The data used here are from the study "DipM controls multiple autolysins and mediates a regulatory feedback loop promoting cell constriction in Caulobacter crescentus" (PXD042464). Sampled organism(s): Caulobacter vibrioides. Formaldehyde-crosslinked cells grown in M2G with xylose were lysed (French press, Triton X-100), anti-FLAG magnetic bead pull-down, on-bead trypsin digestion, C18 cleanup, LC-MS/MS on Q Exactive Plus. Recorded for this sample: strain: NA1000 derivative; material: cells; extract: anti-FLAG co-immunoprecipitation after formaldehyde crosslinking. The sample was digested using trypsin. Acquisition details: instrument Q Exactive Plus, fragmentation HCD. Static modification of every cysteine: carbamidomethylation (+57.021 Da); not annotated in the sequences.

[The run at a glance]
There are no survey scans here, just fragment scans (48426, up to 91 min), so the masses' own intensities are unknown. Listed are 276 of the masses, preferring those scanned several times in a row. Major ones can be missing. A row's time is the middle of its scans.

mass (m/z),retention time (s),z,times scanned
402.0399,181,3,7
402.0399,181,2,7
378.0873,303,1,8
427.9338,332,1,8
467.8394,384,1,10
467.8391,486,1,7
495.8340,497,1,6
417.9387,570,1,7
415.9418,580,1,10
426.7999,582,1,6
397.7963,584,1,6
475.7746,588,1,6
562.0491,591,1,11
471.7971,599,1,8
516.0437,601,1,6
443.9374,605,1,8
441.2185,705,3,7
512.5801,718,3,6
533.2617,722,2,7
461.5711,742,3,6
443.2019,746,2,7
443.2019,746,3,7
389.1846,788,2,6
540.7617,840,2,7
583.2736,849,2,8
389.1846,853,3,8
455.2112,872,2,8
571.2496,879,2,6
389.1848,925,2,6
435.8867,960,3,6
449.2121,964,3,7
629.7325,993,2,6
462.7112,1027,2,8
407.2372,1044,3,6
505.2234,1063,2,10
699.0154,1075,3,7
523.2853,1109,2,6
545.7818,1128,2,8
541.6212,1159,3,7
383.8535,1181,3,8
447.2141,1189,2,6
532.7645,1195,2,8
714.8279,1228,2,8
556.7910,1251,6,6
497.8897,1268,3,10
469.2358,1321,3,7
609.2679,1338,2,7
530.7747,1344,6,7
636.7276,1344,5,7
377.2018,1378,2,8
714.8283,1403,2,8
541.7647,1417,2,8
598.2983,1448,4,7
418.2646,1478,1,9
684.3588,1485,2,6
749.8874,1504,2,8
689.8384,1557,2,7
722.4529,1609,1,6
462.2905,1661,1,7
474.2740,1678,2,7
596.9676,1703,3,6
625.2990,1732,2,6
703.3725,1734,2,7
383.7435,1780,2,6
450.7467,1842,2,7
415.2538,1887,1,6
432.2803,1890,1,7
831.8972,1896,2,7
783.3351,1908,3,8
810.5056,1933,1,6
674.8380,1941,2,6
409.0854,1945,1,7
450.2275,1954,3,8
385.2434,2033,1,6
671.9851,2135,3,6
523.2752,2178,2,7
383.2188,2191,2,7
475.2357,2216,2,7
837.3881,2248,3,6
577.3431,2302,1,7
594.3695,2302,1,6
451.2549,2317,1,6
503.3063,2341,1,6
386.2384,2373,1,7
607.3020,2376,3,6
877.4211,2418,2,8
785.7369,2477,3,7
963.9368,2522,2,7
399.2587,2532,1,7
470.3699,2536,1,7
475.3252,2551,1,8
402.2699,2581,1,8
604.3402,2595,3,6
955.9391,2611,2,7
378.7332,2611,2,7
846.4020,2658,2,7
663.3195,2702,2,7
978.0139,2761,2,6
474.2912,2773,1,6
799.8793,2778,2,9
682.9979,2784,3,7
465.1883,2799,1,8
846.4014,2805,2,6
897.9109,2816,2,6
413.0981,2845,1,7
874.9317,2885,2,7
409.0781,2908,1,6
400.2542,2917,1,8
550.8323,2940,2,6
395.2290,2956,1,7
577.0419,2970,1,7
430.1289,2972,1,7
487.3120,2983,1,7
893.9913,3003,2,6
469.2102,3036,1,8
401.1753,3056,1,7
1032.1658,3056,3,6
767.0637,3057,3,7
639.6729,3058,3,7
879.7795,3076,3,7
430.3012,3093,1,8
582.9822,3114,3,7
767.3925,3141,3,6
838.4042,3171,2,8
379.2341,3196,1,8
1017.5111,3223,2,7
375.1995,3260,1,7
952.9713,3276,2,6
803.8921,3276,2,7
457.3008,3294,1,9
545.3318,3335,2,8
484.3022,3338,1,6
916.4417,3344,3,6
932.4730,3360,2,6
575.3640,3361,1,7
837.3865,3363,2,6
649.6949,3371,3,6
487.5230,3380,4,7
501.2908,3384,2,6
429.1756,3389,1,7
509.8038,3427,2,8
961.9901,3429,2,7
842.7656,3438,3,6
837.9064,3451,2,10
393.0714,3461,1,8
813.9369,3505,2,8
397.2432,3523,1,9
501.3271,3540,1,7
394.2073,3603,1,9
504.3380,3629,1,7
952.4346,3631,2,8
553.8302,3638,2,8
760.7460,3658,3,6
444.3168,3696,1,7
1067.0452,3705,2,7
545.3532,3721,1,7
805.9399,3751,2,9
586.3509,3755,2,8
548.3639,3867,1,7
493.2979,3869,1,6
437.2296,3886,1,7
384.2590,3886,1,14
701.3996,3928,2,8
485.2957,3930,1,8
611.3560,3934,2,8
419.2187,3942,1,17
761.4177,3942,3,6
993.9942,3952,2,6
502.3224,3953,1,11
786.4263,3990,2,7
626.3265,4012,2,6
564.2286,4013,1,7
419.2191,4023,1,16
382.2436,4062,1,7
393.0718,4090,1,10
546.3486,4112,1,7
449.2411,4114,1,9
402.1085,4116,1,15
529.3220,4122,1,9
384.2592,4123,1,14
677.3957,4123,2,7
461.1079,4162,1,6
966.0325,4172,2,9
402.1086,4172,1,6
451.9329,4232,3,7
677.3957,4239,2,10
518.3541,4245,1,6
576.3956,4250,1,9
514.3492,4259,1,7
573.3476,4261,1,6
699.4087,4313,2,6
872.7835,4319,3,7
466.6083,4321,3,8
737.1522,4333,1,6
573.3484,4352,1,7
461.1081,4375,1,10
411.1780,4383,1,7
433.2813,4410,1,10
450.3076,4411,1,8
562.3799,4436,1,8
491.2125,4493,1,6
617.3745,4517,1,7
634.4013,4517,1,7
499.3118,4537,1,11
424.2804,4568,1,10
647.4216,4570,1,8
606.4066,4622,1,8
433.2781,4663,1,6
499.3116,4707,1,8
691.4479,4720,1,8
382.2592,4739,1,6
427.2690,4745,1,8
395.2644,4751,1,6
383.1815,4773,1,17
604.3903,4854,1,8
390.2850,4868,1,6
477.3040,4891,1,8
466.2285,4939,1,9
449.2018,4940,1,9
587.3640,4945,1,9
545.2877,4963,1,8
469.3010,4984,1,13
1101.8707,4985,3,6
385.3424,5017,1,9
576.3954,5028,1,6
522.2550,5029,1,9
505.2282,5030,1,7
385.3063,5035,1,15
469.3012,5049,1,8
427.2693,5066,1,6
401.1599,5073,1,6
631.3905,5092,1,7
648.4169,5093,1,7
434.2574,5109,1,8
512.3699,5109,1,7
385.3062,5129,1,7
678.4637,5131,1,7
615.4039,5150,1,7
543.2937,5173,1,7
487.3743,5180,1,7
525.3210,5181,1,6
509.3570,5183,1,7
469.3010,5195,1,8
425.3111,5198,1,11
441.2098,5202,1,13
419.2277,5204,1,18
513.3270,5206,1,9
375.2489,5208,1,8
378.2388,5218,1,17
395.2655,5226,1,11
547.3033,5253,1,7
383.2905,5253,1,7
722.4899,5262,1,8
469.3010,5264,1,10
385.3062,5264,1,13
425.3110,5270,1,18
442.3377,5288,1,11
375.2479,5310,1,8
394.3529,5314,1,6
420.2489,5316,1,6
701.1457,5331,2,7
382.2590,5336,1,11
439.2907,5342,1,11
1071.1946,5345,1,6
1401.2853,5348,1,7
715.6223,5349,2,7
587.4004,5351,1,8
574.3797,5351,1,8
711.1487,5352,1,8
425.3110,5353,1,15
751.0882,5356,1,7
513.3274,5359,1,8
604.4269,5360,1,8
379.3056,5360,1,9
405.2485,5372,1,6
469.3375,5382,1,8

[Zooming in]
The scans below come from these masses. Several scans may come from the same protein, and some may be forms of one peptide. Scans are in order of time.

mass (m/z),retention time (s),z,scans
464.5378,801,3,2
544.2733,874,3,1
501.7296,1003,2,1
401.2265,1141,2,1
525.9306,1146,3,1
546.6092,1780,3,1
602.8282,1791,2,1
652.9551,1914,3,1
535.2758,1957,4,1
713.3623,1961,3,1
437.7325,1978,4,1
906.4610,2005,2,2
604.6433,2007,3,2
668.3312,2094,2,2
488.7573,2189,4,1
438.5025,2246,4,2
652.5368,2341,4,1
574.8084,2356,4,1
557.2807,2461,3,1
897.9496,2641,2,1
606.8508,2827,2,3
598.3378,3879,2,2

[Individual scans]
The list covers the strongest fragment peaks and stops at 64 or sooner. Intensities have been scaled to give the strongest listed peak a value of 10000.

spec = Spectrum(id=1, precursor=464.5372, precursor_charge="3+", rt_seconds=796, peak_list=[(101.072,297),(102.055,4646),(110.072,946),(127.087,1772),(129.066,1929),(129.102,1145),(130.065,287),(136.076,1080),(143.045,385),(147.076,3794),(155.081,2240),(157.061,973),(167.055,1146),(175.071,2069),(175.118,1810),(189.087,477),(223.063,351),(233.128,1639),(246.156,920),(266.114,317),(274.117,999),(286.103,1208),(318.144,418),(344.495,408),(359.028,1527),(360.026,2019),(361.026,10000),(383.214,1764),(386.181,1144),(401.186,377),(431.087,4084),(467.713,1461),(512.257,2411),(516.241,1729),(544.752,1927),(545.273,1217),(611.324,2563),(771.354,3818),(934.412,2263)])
Fragment annotation: 175.118 y1 +R; 246.156 y2 +A; 383.214 y3 +H; 512.257 y4 +E; 611.324 y5 +V; 771.354 y6 +C; 386.181 y6++; 934.412 y7 +Y; 467.713 y7++; 516.241 y8++ +P; 544.752 y9++ +G; 175.071 b2 +SS; 157.061 b2-H2O; 286.103 b3-H2O; 147.076 a2; 127.087 int. GP-CO; 155.081 int. GP; 318.144 int. GPY; 102.055 imm E; 110.072 imm H; 136.076 imm Y
Call: SSEGPYCVEHAR
Confidence: 99%
Protein: Cell cycle regulatory protein GcrA (gcrA, A0A0H3C9J4)

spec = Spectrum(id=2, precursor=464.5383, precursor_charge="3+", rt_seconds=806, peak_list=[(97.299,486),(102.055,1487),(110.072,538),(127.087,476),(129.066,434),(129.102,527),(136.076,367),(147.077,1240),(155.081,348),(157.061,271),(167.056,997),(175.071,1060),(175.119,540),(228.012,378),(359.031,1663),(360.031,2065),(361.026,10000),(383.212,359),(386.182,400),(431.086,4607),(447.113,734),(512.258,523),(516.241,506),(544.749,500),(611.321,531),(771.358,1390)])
Same precursor as scan 1 and at about the same time. Recurring here: scan 1's y1, y3, y4, y5, y6, y6++, y8++ and y9++.
Fragment annotation: 175.119 y1 +R; 383.212 y3 +HA; 512.258 y4 +E; 611.321 y5 +V; 771.358 y6 +C; 386.182 y6++; 516.241 y8++ +PY; 544.749 y9++ +G; 175.071 b2 +SS; 157.061 b2-H2O; 147.077 a2; 102.055 imm E; 110.072 imm H; 136.076 imm Y
Call: SSEGPYCVEHAR
Confidence: 99%
Protein: Cell cycle regulatory protein GcrA (gcrA, A0A0H3C9J4)

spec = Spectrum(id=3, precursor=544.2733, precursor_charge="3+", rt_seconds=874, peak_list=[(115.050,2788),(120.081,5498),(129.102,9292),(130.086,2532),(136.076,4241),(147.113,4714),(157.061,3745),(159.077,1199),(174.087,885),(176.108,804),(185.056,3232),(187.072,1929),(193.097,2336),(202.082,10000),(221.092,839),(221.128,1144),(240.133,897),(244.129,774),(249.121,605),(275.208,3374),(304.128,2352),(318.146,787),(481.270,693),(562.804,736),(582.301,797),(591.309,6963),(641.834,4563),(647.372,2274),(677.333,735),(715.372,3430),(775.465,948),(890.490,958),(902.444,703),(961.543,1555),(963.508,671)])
Fragment annotation: 147.113 y1 +K; 275.208 y2 +K; 647.372 y6; 775.465 y7 +K; 890.490 y8 +D; 961.543 y9 +A; 481.270 y9++; 562.804 y10++ +Y; 591.309 y11++ +G; 641.834 y12++ +T; 715.372 y13++ +F; 202.082 b2 +SN; 129.102 y1-H2O; 130.086 y1-NH3; 582.301 y11-H2O++; 185.056 b2-NH3; 174.087 a2; 159.077 int. TG; 187.072 int. AD; 193.097 int. GY-CO; 221.092 int. GY; 221.128 int. FT-CO; 244.129 int. DK; 249.121 int. FT; 120.081 imm F; 136.076 imm Y
Call: SNFTGYADKAATEKK
Confidence: 99%
Protein: Very-long-chain acyl-CoA synthetase (CCNA_02384, A0A0H3CAI6)

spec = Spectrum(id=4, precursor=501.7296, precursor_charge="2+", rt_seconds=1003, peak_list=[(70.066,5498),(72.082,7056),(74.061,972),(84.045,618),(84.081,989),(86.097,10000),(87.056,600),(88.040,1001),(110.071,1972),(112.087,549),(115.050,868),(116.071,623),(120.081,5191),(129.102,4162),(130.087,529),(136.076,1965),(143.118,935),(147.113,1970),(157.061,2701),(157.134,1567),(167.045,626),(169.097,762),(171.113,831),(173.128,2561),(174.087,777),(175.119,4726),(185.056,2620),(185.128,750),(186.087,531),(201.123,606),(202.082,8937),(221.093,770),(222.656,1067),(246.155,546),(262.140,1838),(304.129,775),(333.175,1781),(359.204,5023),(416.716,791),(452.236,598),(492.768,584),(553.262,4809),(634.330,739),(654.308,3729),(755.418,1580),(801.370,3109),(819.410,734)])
Compared with scan 3, the neutral mass is about 628.35 Da lighter. Recurring here: that scan's b2 and y1. Shifted by that mass: that scan's y8 to 262.140 (y2 here).
Fragment annotation: 147.113 y1 +K; 262.140 y2 +D; 333.175 y3 +A; 553.262 y5 +GY; 654.308 y6 +T; 801.370 y7 +F; 202.082 b2 +SN; 129.102 y1-H2O; 130.087 y1-NH3; 185.056 b2-NH3; 174.087 a2; 74.061 imm T; 84.081 imm K-NH3; 87.056 imm N; 88.040 imm D; 120.081 imm F; 136.076 imm Y
Call: SNFTGYADK
Confidence: 99%
Protein: Very-long-chain acyl-CoA synthetase (CCNA_02384, A0A0H3CAI6)

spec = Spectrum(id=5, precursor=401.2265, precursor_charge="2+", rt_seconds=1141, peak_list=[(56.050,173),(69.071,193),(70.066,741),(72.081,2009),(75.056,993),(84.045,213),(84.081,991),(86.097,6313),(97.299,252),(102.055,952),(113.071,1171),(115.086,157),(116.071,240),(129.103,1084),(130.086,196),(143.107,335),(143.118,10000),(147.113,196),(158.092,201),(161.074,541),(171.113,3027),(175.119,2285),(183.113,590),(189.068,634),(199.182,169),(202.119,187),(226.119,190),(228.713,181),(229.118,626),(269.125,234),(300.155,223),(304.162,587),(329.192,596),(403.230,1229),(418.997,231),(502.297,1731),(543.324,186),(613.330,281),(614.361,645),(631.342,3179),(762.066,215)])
Fragment annotation: 175.119 y1 +R; 304.162 y2 +E; 403.230 y3 +V; 502.297 y4 +V; 631.342 y5 +E; 171.113 b2 +GI; 300.155 b3 +E; 158.092 y1-NH3; 613.330 y5-H2O; 143.118 a2; 229.118 int. EV; 72.081 imm V; 84.045 imm E-H2O; 86.097 imm L/I; 102.055 imm E
Call: GIEVVER
Confidence: 99%
Protein: Branched-chain-amino-acid aminotransferase (ilvE, A0A0H3CB77)

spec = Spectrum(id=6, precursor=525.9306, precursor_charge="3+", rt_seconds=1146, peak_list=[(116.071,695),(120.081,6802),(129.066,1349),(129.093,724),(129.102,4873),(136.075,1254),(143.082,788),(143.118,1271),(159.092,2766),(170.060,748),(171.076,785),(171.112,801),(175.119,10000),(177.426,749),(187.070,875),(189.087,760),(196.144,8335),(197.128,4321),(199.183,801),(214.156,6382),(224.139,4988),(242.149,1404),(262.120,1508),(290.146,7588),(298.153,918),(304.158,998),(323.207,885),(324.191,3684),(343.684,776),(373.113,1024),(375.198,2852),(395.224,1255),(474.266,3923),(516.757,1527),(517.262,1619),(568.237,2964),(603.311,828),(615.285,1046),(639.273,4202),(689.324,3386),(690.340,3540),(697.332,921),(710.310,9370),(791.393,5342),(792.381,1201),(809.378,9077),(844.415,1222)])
Fragment annotation: 175.119 y1 +R; 304.158 y2 +E; 375.198 y3 +A; 474.266 y4 +V; 603.311 y5 +E; 690.340 y6 +S; 791.393 y7 +T; 615.285 b5; 844.415 y8-H2O; 298.153 b2-NH3; 697.332 b6-NH3; 159.092 imm W
Call: WKGENVATSEVAER
Confidence: 99%
Protein: Very-long-chain acyl-CoA synthetase (CCNA_02384, A0A0H3CAI6)

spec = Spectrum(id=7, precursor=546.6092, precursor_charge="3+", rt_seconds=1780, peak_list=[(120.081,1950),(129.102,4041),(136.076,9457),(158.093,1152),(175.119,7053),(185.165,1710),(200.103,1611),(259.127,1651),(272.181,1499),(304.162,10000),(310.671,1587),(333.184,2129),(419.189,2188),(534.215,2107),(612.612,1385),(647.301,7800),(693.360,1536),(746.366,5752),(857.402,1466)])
Fragment annotation: 175.119 y1 +R; 304.162 y2 +E; 419.189 y3 +D; 534.215 y4 +D; 647.301 y5 +I; 746.366 y6 +V; 693.360 b6; 158.093 y1-NH3; 857.402 y7-NH3; 200.103 b4-H2O++; 136.076 imm Y
Call: SSKNIYAQVIDDER
Confidence: 99%
Protein: Large ribosomal subunit protein uL18 (rplR, B8H4F0)

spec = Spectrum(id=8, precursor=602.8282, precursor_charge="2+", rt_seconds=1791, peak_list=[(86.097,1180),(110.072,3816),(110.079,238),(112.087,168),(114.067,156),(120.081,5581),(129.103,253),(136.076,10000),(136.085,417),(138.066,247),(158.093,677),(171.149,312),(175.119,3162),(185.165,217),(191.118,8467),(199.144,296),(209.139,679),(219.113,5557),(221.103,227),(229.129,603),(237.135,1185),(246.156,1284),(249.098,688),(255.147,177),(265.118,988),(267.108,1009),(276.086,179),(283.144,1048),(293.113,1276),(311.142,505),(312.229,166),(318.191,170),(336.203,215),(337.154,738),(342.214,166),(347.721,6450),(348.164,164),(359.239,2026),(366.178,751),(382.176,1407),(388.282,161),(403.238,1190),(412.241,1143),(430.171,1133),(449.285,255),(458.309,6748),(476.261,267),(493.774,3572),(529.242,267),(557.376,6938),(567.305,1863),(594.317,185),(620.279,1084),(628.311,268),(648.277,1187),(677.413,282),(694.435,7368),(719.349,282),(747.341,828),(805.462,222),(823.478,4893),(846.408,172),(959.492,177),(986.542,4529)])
Fragment annotation: 175.119 y1 +R; 246.156 y2 +A; 359.239 y3 +I; 458.309 y4 +V; 557.376 y5 +V; 694.435 y6 +H; 347.721 y6++; 823.478 y7 +E; 412.241 y7++; 986.542 y8 +Y; 493.774 y8++; 567.305 y9++ +F; 219.113 b2 +AF; 382.176 b3 +Y; 648.277 b5 +EH; 747.341 b6 +V; 846.408 b7 +V; 959.492 b8 +I; 158.093 y1-NH3; 229.129 y2-NH3; 342.214 y3-NH3; 677.413 y6-NH3; 805.462 y7-H2O; 403.238 y7-H2O++; 191.118 a2; 620.279 a5; 719.349 a6; 594.317 p-NH3++; 171.149 int. VV-CO; 199.144 int. VV; 209.139 int. HV-CO; 237.135 int. HV; 249.098 int. EH-H2O; 265.118 int. YE-CO; 267.108 int. EH; 293.113 int. YE; 312.229 int. VVI; 336.203 int. HVV; 348.164 int. EHV-H2O; 366.178 int. EHV; 430.171 int. YEH; 449.285 int. HVVI; 529.242 int. YEHV; 86.097 imm L/I; 110.072 imm H; 112.087 imm R-NH3; 120.081 imm F; 136.076 imm Y
Call: AFYEHVVIAR
Confidence: 99%
Protein: Small ribosomal subunit protein bS6 (rpsF, B8GVN6)

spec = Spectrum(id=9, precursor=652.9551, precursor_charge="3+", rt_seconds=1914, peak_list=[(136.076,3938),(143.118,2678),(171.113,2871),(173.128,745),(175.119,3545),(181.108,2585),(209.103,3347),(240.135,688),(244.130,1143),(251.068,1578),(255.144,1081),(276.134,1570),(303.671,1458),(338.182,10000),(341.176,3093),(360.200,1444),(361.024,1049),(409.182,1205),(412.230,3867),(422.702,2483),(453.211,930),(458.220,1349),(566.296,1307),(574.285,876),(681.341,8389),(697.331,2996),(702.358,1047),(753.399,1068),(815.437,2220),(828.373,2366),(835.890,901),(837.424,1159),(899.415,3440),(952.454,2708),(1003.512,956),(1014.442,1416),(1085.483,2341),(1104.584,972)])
Fragment annotation: 175.119 y1 +R; 338.182 y2 +Y; 453.211 y3 +D; 566.296 y4 +L; 697.331 y5 +M; 828.373 y6 +M; 899.415 y7 +A; 1014.442 y8 +D; 1085.483 y9 +A; 209.103 b2 +HA; 409.182 b4 +AE; 181.108 a2; 244.130 int. KD; 136.076 imm Y
Call: HAAEKDGYADAMMLDYR
Confidence: 99%
Protein: Branched-chain-amino-acid aminotransferase (ilvE, A0A0H3CB77)

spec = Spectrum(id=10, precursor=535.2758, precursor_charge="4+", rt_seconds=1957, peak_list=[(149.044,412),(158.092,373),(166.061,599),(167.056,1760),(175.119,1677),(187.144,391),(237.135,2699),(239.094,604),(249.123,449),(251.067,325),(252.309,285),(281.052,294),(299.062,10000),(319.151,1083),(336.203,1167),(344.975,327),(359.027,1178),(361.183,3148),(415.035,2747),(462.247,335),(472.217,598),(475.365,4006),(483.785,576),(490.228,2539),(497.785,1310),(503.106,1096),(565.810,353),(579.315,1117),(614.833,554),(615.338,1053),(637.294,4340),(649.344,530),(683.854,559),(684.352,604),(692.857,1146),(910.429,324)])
Fragment annotation: 175.119 y1 +R; 361.183 y3 +GE; 490.228 y4 +E; 637.294 y5 +F; 319.151 y5++; 910.429 y8 +SSV; 237.135 b2 +VH; 336.203 b3 +V; 497.785 b9++; 579.315 b10++ +Y; 614.833 b11++ +A; 158.092 y1-NH3; 472.217 y4-H2O; 649.344 b12-H2O++; 692.857 b13-H2O++
Call: VHVLTHGLHYASSVFEGER
Confidence: 99%
Protein: Branched-chain-amino-acid aminotransferase (ilvE, A0A0H3CB77)

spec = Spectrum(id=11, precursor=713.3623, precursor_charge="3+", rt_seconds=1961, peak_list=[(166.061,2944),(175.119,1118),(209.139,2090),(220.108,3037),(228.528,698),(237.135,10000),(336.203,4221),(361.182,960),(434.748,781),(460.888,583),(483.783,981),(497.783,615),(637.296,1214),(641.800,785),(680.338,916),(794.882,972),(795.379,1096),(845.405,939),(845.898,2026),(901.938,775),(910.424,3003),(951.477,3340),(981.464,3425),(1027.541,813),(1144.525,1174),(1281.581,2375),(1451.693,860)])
Same neutral mass as scan 10, at another charge and at about the same time. The peaks in common include that scan's b2, b3, b9++, y1, y3, y5 and y8.
Fragment annotation: 175.119 y1 +R; 361.182 y3 +GE; 637.296 y5 +FE; 910.424 y8 +SSV; 981.464 y9 +A; 1144.525 y10 +Y; 1281.581 y11 +H; 1451.693 y13 +GL; 794.882 y14++ +H; 845.405 y15++ +T; 901.938 y16++ +L; 951.477 y17++ +V; 680.338 y18+++ +H; 237.135 b2 +VH; 336.203 b3 +V; 497.783 b9++; 209.139 a2; 795.379 y14++ isotope
Call: VHVLTHGLHYASSVFEGER
Confidence: 99%
Protein: Branched-chain-amino-acid aminotransferase (ilvE, A0A0H3CB77)

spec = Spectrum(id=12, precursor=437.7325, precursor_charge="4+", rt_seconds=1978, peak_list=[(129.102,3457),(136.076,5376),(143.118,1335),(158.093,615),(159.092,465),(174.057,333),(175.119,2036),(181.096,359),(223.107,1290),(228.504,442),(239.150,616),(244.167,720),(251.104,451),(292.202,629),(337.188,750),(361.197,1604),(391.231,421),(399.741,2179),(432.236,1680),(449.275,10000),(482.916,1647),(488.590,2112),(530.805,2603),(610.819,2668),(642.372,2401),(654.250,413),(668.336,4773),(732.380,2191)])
Fragment annotation: 175.119 y1 +R; 361.197 y2 +W; 432.236 y3 +A; 642.372 y5 +PI; 399.741 y6++ +R; 449.275 y7++ +V; 530.805 y8++ +Y; 610.819 y9++ +C; 668.336 y10++ +D; 732.380 y11++ +K; 488.590 y11+++; 158.093 y1-NH3; 391.231 y6-NH3++; 136.076 imm Y; 159.092 imm W
Call: NGLKDCYVRPIAWR
Confidence: 99%
Protein: Branched-chain-amino-acid aminotransferase (ilvE, A0A0H3CB77)

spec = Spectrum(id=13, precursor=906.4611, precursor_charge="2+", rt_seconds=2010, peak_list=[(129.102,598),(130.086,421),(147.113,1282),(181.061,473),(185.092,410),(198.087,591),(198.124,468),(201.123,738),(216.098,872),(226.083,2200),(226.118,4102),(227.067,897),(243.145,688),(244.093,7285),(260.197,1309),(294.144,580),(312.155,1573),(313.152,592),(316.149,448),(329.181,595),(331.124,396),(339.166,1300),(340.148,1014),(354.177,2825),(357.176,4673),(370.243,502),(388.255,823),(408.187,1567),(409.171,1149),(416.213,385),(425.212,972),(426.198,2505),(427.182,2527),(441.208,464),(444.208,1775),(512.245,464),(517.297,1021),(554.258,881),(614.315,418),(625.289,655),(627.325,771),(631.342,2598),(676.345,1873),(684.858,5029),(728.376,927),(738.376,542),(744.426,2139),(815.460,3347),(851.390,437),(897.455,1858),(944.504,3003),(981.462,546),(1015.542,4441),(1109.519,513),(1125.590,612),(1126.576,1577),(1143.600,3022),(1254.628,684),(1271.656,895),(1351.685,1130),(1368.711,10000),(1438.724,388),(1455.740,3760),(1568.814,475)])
Fragment annotation: 147.113 y1 +K; 260.197 y2 +L; 388.255 y3 +Q; 517.297 y4 +E; 631.342 y5 +N; 744.426 y6 +L; 815.460 y7 +A; 944.504 y8 +E; 1015.542 y9 +A; 1143.600 y10 +Q; 1271.656 y11 +Q; 1368.711 y12 +P; 684.858 y12++; 1455.740 y13 +S; 728.376 y13++; 1568.814 y14 +I; 244.093 b2 +QD; 357.176 b3 +I; 444.208 b4 +S; 129.102 y1-H2O; 130.086 y1-NH3; 370.243 y3-H2O; 614.315 y5-NH3; 1125.590 y10-H2O; 1126.576 y10-NH3; 1254.628 y11-NH3; 627.325 y11-H2O++; 1351.685 y12-NH3; 676.345 y12-NH3++; 1438.724 y13-NH3; 226.083 b2-H2O; 227.067 b2-NH3; 339.166 b3-H2O; 340.148 b3-NH3; 426.198 b4-H2O; 427.182 b4-NH3; 851.390 b8-NH3; 216.098 a2; 329.181 a3; 416.213 a4; 897.455 p-H2O++; 185.092 int. SP; 198.124 int. PQ-CO; 201.123 int. IS; 226.118 int. PQ; 313.152 int. SPQ; 316.149 int. DIS; 354.177 int. PQQ; 425.212 int. PQQA; 441.208 int. SPQQ; 554.258 int. PQQAE; 625.289 int. PQQAEA
Call: QDISPQQAEALNEQLK
Confidence: 99%
Protein: Small ribosomal subunit protein bS6 (rpsF, B8GVN6)

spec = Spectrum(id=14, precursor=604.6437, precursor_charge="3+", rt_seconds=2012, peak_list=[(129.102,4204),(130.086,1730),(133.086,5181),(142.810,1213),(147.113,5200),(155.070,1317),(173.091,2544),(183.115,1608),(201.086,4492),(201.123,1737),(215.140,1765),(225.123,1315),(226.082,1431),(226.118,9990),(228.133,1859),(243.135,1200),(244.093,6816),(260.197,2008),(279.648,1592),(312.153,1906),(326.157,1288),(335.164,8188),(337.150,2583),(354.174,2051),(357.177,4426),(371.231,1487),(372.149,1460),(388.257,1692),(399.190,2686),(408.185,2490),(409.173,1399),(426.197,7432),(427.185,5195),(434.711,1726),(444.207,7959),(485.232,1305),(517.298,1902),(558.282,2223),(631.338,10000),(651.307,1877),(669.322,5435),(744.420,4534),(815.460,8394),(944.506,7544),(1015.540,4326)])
Same neutral mass as scan 13, at another charge and at about the same time. Shared peaks include that scan's y2, y3, y4, y5, y6, y7, y8 and y9.
Fragment annotation: 147.113 y1 +K; 260.197 y2 +L; 388.257 y3 +Q; 517.298 y4 +E; 631.338 y5 +N; 744.420 y6 +L; 815.460 y7 +A; 944.506 y8 +E; 1015.540 y9 +A; 244.093 b2 +QD; 357.177 b3 +I; 444.207 b4 +S; 669.322 b6 +PQ; 129.102 y1-H2O; 130.086 y1-NH3; 371.231 y3-NH3; 226.082 b2-H2O; 426.197 b4-H2O; 427.185 b4-NH3; 651.307 b6-H2O; 173.091 int. AE-CO; 201.086 int. AE; 201.123 int. IS; 226.118 int. PQ; 228.133 int. LN; 354.174 int. PQQ; 372.149 int. NEQ; 485.232 int. LNEQ
Call: QDISPQQAEALNEQLK
Confidence: 99%
Protein: Small ribosomal subunit protein bS6 (rpsF, B8GVN6)

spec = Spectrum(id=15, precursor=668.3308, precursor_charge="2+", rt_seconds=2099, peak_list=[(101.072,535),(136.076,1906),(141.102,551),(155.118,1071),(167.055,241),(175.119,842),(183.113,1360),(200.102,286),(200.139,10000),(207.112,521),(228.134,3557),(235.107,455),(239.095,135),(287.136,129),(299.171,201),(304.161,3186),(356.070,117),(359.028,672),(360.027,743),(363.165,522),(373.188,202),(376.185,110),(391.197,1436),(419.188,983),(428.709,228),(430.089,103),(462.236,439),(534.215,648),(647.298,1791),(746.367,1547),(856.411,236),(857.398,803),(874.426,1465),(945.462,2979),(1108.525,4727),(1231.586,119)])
Compared with scan 7, this peptide measures about 302.16 Da lighter. Shared peaks include that scan's y1, y2, y3, y4, y5 and y6. Moved by the same mass: scan 7's b6 to 391.197 (b3 here).
Fragment annotation: 175.119 y1 +R; 304.161 y2 +E; 419.188 y3 +D; 534.215 y4 +D; 647.298 y5 +I; 746.367 y6 +V; 874.426 y7 +Q; 945.462 y8 +A; 1108.525 y9 +Y; 228.134 b2 +NI; 391.197 b3 +Y; 462.236 b4 +A; 287.136 y2-NH3; 856.411 y7-H2O; 857.398 y7-NH3; 428.709 y7-H2O++; 373.188 b3-H2O; 200.139 a2; 200.102 int. AQ; 207.112 int. YA-CO; 235.107 int. YA; 299.171 int. AQV; 363.165 int. YAQ; 101.072 imm Q; 136.076 imm Y
Call: NIYAQVIDDER
Confidence: 99%
Protein: Large ribosomal subunit protein uL18 (rplR, B8H4F0)

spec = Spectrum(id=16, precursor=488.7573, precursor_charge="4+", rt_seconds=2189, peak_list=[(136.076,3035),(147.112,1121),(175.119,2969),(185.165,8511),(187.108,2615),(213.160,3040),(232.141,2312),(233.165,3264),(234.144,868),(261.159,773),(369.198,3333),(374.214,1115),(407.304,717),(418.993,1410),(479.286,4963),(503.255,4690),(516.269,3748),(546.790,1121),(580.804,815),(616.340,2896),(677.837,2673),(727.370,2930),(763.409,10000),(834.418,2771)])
Fragment annotation: 175.119 y1 +R; 232.141 y2 +G; 369.198 y3 +H; 516.269 y4 +F; 546.790 y9++; 677.837 y11++ +FD; 727.370 y12++ +V; 834.418 y14++ +DV; 580.804 b11++; 136.076 imm Y
Call: GVKDVVFDRGSYIFHGR
Confidence: 99%
Protein: Large ribosomal subunit protein uL18 (rplR, B8H4F0)

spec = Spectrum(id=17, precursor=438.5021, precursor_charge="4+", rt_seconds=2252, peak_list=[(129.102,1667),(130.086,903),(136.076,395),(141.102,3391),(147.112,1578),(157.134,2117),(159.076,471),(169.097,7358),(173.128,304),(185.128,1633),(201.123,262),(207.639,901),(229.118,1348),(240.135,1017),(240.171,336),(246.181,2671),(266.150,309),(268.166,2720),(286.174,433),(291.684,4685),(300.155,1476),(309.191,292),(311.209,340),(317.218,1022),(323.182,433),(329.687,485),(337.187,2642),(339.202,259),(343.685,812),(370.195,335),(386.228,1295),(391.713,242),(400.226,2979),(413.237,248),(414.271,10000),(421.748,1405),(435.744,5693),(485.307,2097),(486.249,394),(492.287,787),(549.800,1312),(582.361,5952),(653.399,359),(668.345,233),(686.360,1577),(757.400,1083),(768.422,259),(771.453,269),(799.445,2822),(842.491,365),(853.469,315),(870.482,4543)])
Fragment annotation: 147.112 y1 +K; 246.181 y2 +V; 317.218 y3 +A; 414.271 y4 +P; 207.639 y4++; 485.307 y5 +A; 582.361 y6 +P; 291.684 y6++; 653.399 y7 +A; 768.422 y8 +D; 323.182 b3 +KGH; 486.249 b4 +Y; 686.360 b6 +SL; 343.685 b6++; 799.445 b7 +L; 400.226 b7++; 870.482 b8 +A; 435.744 b8++; 492.287 b9++ +I; 549.800 b10++ +D; 129.102 y1-H2O; 130.086 y1-NH3; 169.097 b2-NH3; 668.345 b6-H2O; 391.713 b7-NH3++; 771.453 a7; 842.491 a8; 157.134 int. LA-CO; 173.128 int. SL-CO; 185.128 int. LA; 201.123 int. SL; 229.118 int. ID; 240.135 int. APA; 266.150 int. PAP; 268.166 int. PAV; 300.155 int. AID; 337.187 int. APAP; 339.202 int. APAV; 413.237 int. LAID; 136.076 imm Y
Call: KGHYSLLAIDAPAPAVK
Confidence: 99%
Protein: Small ribosomal subunit protein bS6 (rpsF, B8GVN6)

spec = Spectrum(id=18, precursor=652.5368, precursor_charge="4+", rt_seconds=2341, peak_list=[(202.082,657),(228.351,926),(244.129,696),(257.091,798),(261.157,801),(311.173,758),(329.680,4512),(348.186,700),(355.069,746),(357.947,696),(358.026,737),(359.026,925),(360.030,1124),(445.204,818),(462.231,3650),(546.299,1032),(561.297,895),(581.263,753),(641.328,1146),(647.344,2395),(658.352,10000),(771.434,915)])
Fragment annotation: no ion series assigned
Call: no confident match

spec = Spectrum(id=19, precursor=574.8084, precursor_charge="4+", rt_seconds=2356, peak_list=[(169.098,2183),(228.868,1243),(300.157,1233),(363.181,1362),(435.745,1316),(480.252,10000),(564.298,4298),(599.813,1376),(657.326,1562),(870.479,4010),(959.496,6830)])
Compared with scan 17, the neutral mass is about 545.23 Da heavier. The peaks in common include scan 17's b8 and b8++. Moved by the same mass, divided by the ion's charge: that scan's y4 to 959.496 (y8 here), y4++ to 480.252 (y8++ here), y6++ to 564.298 (y10++ here).
Fragment annotation: 959.496 y8; 480.252 y8++; 564.298 y10++ +PA; 599.813 y11++ +A; 657.326 y12++ +D; 870.479 b8; 435.745 b8++; 169.098 b2-NH3; 300.157 int. AID
Call: KGHYSLLAIDAPAPAVKEMER
Confidence: 90%
Protein: Small ribosomal subunit protein bS6 (rpsF, B8GVN6)

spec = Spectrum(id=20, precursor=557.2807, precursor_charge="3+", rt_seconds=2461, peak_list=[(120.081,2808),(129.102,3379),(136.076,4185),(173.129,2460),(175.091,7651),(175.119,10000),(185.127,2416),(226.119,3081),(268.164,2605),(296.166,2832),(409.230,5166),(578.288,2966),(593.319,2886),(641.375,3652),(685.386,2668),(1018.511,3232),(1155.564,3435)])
Fragment annotation: 175.119 y1 +R; 409.230 y3 +PH; 1018.511 y8; 1155.564 y9 +H; 578.288 y9++; 175.091 a2; 185.127 int. AL; 120.081 imm F; 136.076 imm Y
Call: MALAQHAFDYLPHR
Confidence: 90%
Protein: Ribonuclease D (CCNA_03717, A0A0H3CFR3)

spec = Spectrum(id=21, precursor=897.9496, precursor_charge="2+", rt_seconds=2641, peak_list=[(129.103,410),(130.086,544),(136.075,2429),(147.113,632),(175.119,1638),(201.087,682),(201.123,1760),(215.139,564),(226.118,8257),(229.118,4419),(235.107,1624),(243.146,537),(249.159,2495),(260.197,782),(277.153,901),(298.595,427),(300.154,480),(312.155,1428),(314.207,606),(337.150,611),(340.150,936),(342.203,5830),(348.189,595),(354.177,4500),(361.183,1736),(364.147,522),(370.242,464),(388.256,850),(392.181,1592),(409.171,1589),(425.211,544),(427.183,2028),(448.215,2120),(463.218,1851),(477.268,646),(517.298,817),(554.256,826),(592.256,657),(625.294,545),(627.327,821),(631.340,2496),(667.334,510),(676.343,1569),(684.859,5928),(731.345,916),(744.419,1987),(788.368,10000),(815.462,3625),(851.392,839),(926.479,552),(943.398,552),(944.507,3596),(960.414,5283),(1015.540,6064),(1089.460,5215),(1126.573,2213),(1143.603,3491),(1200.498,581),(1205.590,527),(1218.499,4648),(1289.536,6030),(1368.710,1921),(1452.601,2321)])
Against scan 13, the neutral mass is about 17.02 Da lighter. The peaks in common include that scan's y5, y6, y7, y8, y9, y10, y12 and y12++. Shifted by that mass: scan 13's b3 to 340.150, b4 to 427.183.
Fragment annotation: 147.113 y1 +K; 260.197 y2 +L; 388.256 y3 +Q; 517.298 y4 +E; 631.340 y5 +N; 744.419 y6 +L; 815.462 y7 +A; 944.507 y8 +E; 1015.540 y9 +A; 1143.603 y10 +Q; 1368.710 y12 +PQ; 684.859 y12++; 340.150 b3 +[Gln->pyro-Glu]-QDI; 427.183 b4 +S; 851.392 b8; 129.103 y1-H2O; 130.086 y1-NH3; 370.242 y3-H2O; 1126.573 y10-NH3; 627.327 y11-H2O++; 676.343 y12-NH3++; 409.171 b4-H2O; 312.155 a3; 354.177 int. PQQ; 425.211 int. PQQA; 554.256 int. PQQAE; 625.294 int. PQQAEA
Call: [Gln->pyro-Glu]-QDISPQQAEALNEQLK
Confidence: 99%
Protein: Small ribosomal subunit protein bS6 (rpsF, B8GVN6)
Likely interfering peptide: LDLYAEEGDGPWSGER (2+, m/z 897.40): 175.119 y1; 229.118 b2; 342.203 b3; 361.183 y3; 448.215 y4; 731.345 y6; 788.368 y7; 960.414 y9; 1089.460 y10; 1218.499 y11; 1289.536 y12; 1452.601 y13

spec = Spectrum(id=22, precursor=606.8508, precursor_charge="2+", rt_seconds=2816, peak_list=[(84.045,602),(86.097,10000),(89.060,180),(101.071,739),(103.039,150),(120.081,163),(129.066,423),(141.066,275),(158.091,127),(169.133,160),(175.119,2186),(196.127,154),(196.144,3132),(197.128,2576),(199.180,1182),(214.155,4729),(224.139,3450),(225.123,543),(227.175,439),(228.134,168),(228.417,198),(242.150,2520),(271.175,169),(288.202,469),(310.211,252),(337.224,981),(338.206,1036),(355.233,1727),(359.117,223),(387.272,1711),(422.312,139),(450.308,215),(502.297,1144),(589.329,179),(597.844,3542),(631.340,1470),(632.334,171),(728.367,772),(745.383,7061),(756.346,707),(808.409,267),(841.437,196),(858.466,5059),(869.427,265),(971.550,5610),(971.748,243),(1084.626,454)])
Fragment annotation: 175.119 y1 +R; 288.202 y2 +L; 387.272 y3 +V; 502.297 y4 +D; 631.340 y5 +E; 745.383 y6 +N; 858.466 y7 +I; 971.550 y8 +L; 1084.626 y9 +L; 242.150 b2 +QL; 355.233 b3 +L; 158.091 y1-NH3; 271.175 y2-NH3; 841.437 y7-NH3; 224.139 b2-H2O; 225.123 b2-NH3; 337.224 b3-H2O; 338.206 b3-NH3; 450.308 b4-H2O; 101.071 a1; 214.155 a2; 597.844 p-H2O++; 199.180 int. LL-CO; 227.175 int. LL; 228.134 int. IN; 359.117 int. NED; 84.045 imm E-H2O; 86.097 imm L/I
Call: QLLINEDVLR
Confidence: 99%
Protein: Small ribosomal subunit protein bS6 (rpsF, B8GVN6)

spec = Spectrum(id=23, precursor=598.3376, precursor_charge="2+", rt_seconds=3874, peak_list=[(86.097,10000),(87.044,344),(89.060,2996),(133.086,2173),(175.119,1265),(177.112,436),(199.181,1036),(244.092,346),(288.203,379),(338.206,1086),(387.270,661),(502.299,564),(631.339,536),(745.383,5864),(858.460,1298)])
Compared with scan 22, the neutral mass is about 17.03 Da lighter. Shared peaks include scan 22's y1, y2, y3, y4, y5, y6 and y7. Shifted by that mass: that scan's b3 to 338.206.
Fragment annotation: 175.119 y1 +R; 288.203 y2 +L; 387.270 y3 +V; 502.299 y4 +D; 631.339 y5 +E; 745.383 y6 +N; 858.460 y7 +I; 338.206 b3 +[Gln->pyro-Glu]-QLL; 244.092 int. NE; 86.097 imm L/I
Call: [Gln->pyro-Glu]-QLLINEDVLR
Confidence: 99%
Protein: Small ribosomal subunit protein bS6 (rpsF, B8GVN6)

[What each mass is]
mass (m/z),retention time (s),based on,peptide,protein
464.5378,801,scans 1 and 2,SSEGPYCVEHAR,gcrA
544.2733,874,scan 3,SNFTGYADKAATEKK,Very-long-chain acyl-CoA synthetase (A0A0H3CAI6)
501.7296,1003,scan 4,SNFTGYADK,Very-long-chain acyl-CoA synthetase (A0A0H3CAI6)
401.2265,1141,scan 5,GIEVVER,ilvE
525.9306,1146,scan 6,WKGENVATSEVAER,Very-long-chain acyl-CoA synthetase (A0A0H3CAI6)
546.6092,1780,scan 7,SSKNIYAQVIDDER,rplR
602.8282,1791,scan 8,AFYEHVVIAR,rpsF
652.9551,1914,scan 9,HAAEKDGYADAMMLDYR,ilvE
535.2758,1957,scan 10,VHVLTHGLHYASSVFEGER,ilvE
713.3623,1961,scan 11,VHVLTHGLHYASSVFEGER,ilvE
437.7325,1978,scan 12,NGLKDCYVRPIAWR,ilvE
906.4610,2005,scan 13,QDISPQQAEALNEQLK,rpsF
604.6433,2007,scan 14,QDISPQQAEALNEQLK,rpsF
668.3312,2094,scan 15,NIYAQVIDDER,rplR
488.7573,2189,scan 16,GVKDVVFDRGSYIFHGR,rplR
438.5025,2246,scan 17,KGHYSLLAIDAPAPAVK,rpsF
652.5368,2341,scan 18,not assigned,-
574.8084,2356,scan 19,KGHYSLLAIDAPAPAVKEMER,rpsF
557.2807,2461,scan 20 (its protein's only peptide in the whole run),MALAQHAFDYLPHR,Ribonuclease D (A0A0H3CFR3) (rests on one peptide)
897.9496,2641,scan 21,[Gln->pyro-Glu]-QDISPQQAEALNEQLK,rpsF
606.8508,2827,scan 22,QLLINEDVLR,rpsF
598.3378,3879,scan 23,[Gln->pyro-Glu]-QLLINEDVLR,rpsF

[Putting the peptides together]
- Scans 3, 4 and 6: 3 peptides of Very-long-chain acyl-CoA synthetase (CCNA_02384, A0A0H3CAI6). These scans cover residues 413-427 and 466-479 of its 596 residues.
- Scans 5, 9, 10, 11 and 12: 4 peptides of Branched-chain-amino-acid aminotransferase (ilvE, A0A0H3CB77). These scans cover residues 27-45, 90-103, 172-188 and 232-238 of its 296 residues.
- Scans 7, 15 and 16: 3 peptides of Large ribosomal subunit protein uL18 (rplR, B8H4F0). These scans cover residues 35-48 and 85-101 of its 116 residues.
- Scans 8, 13, 14, 17, 19, 21, 22 and 23: 5 peptides of Small ribosomal subunit protein bS6 (rpsF, B8GVN6). These scans cover residues 2-27 and 57-87 of its 126 residues.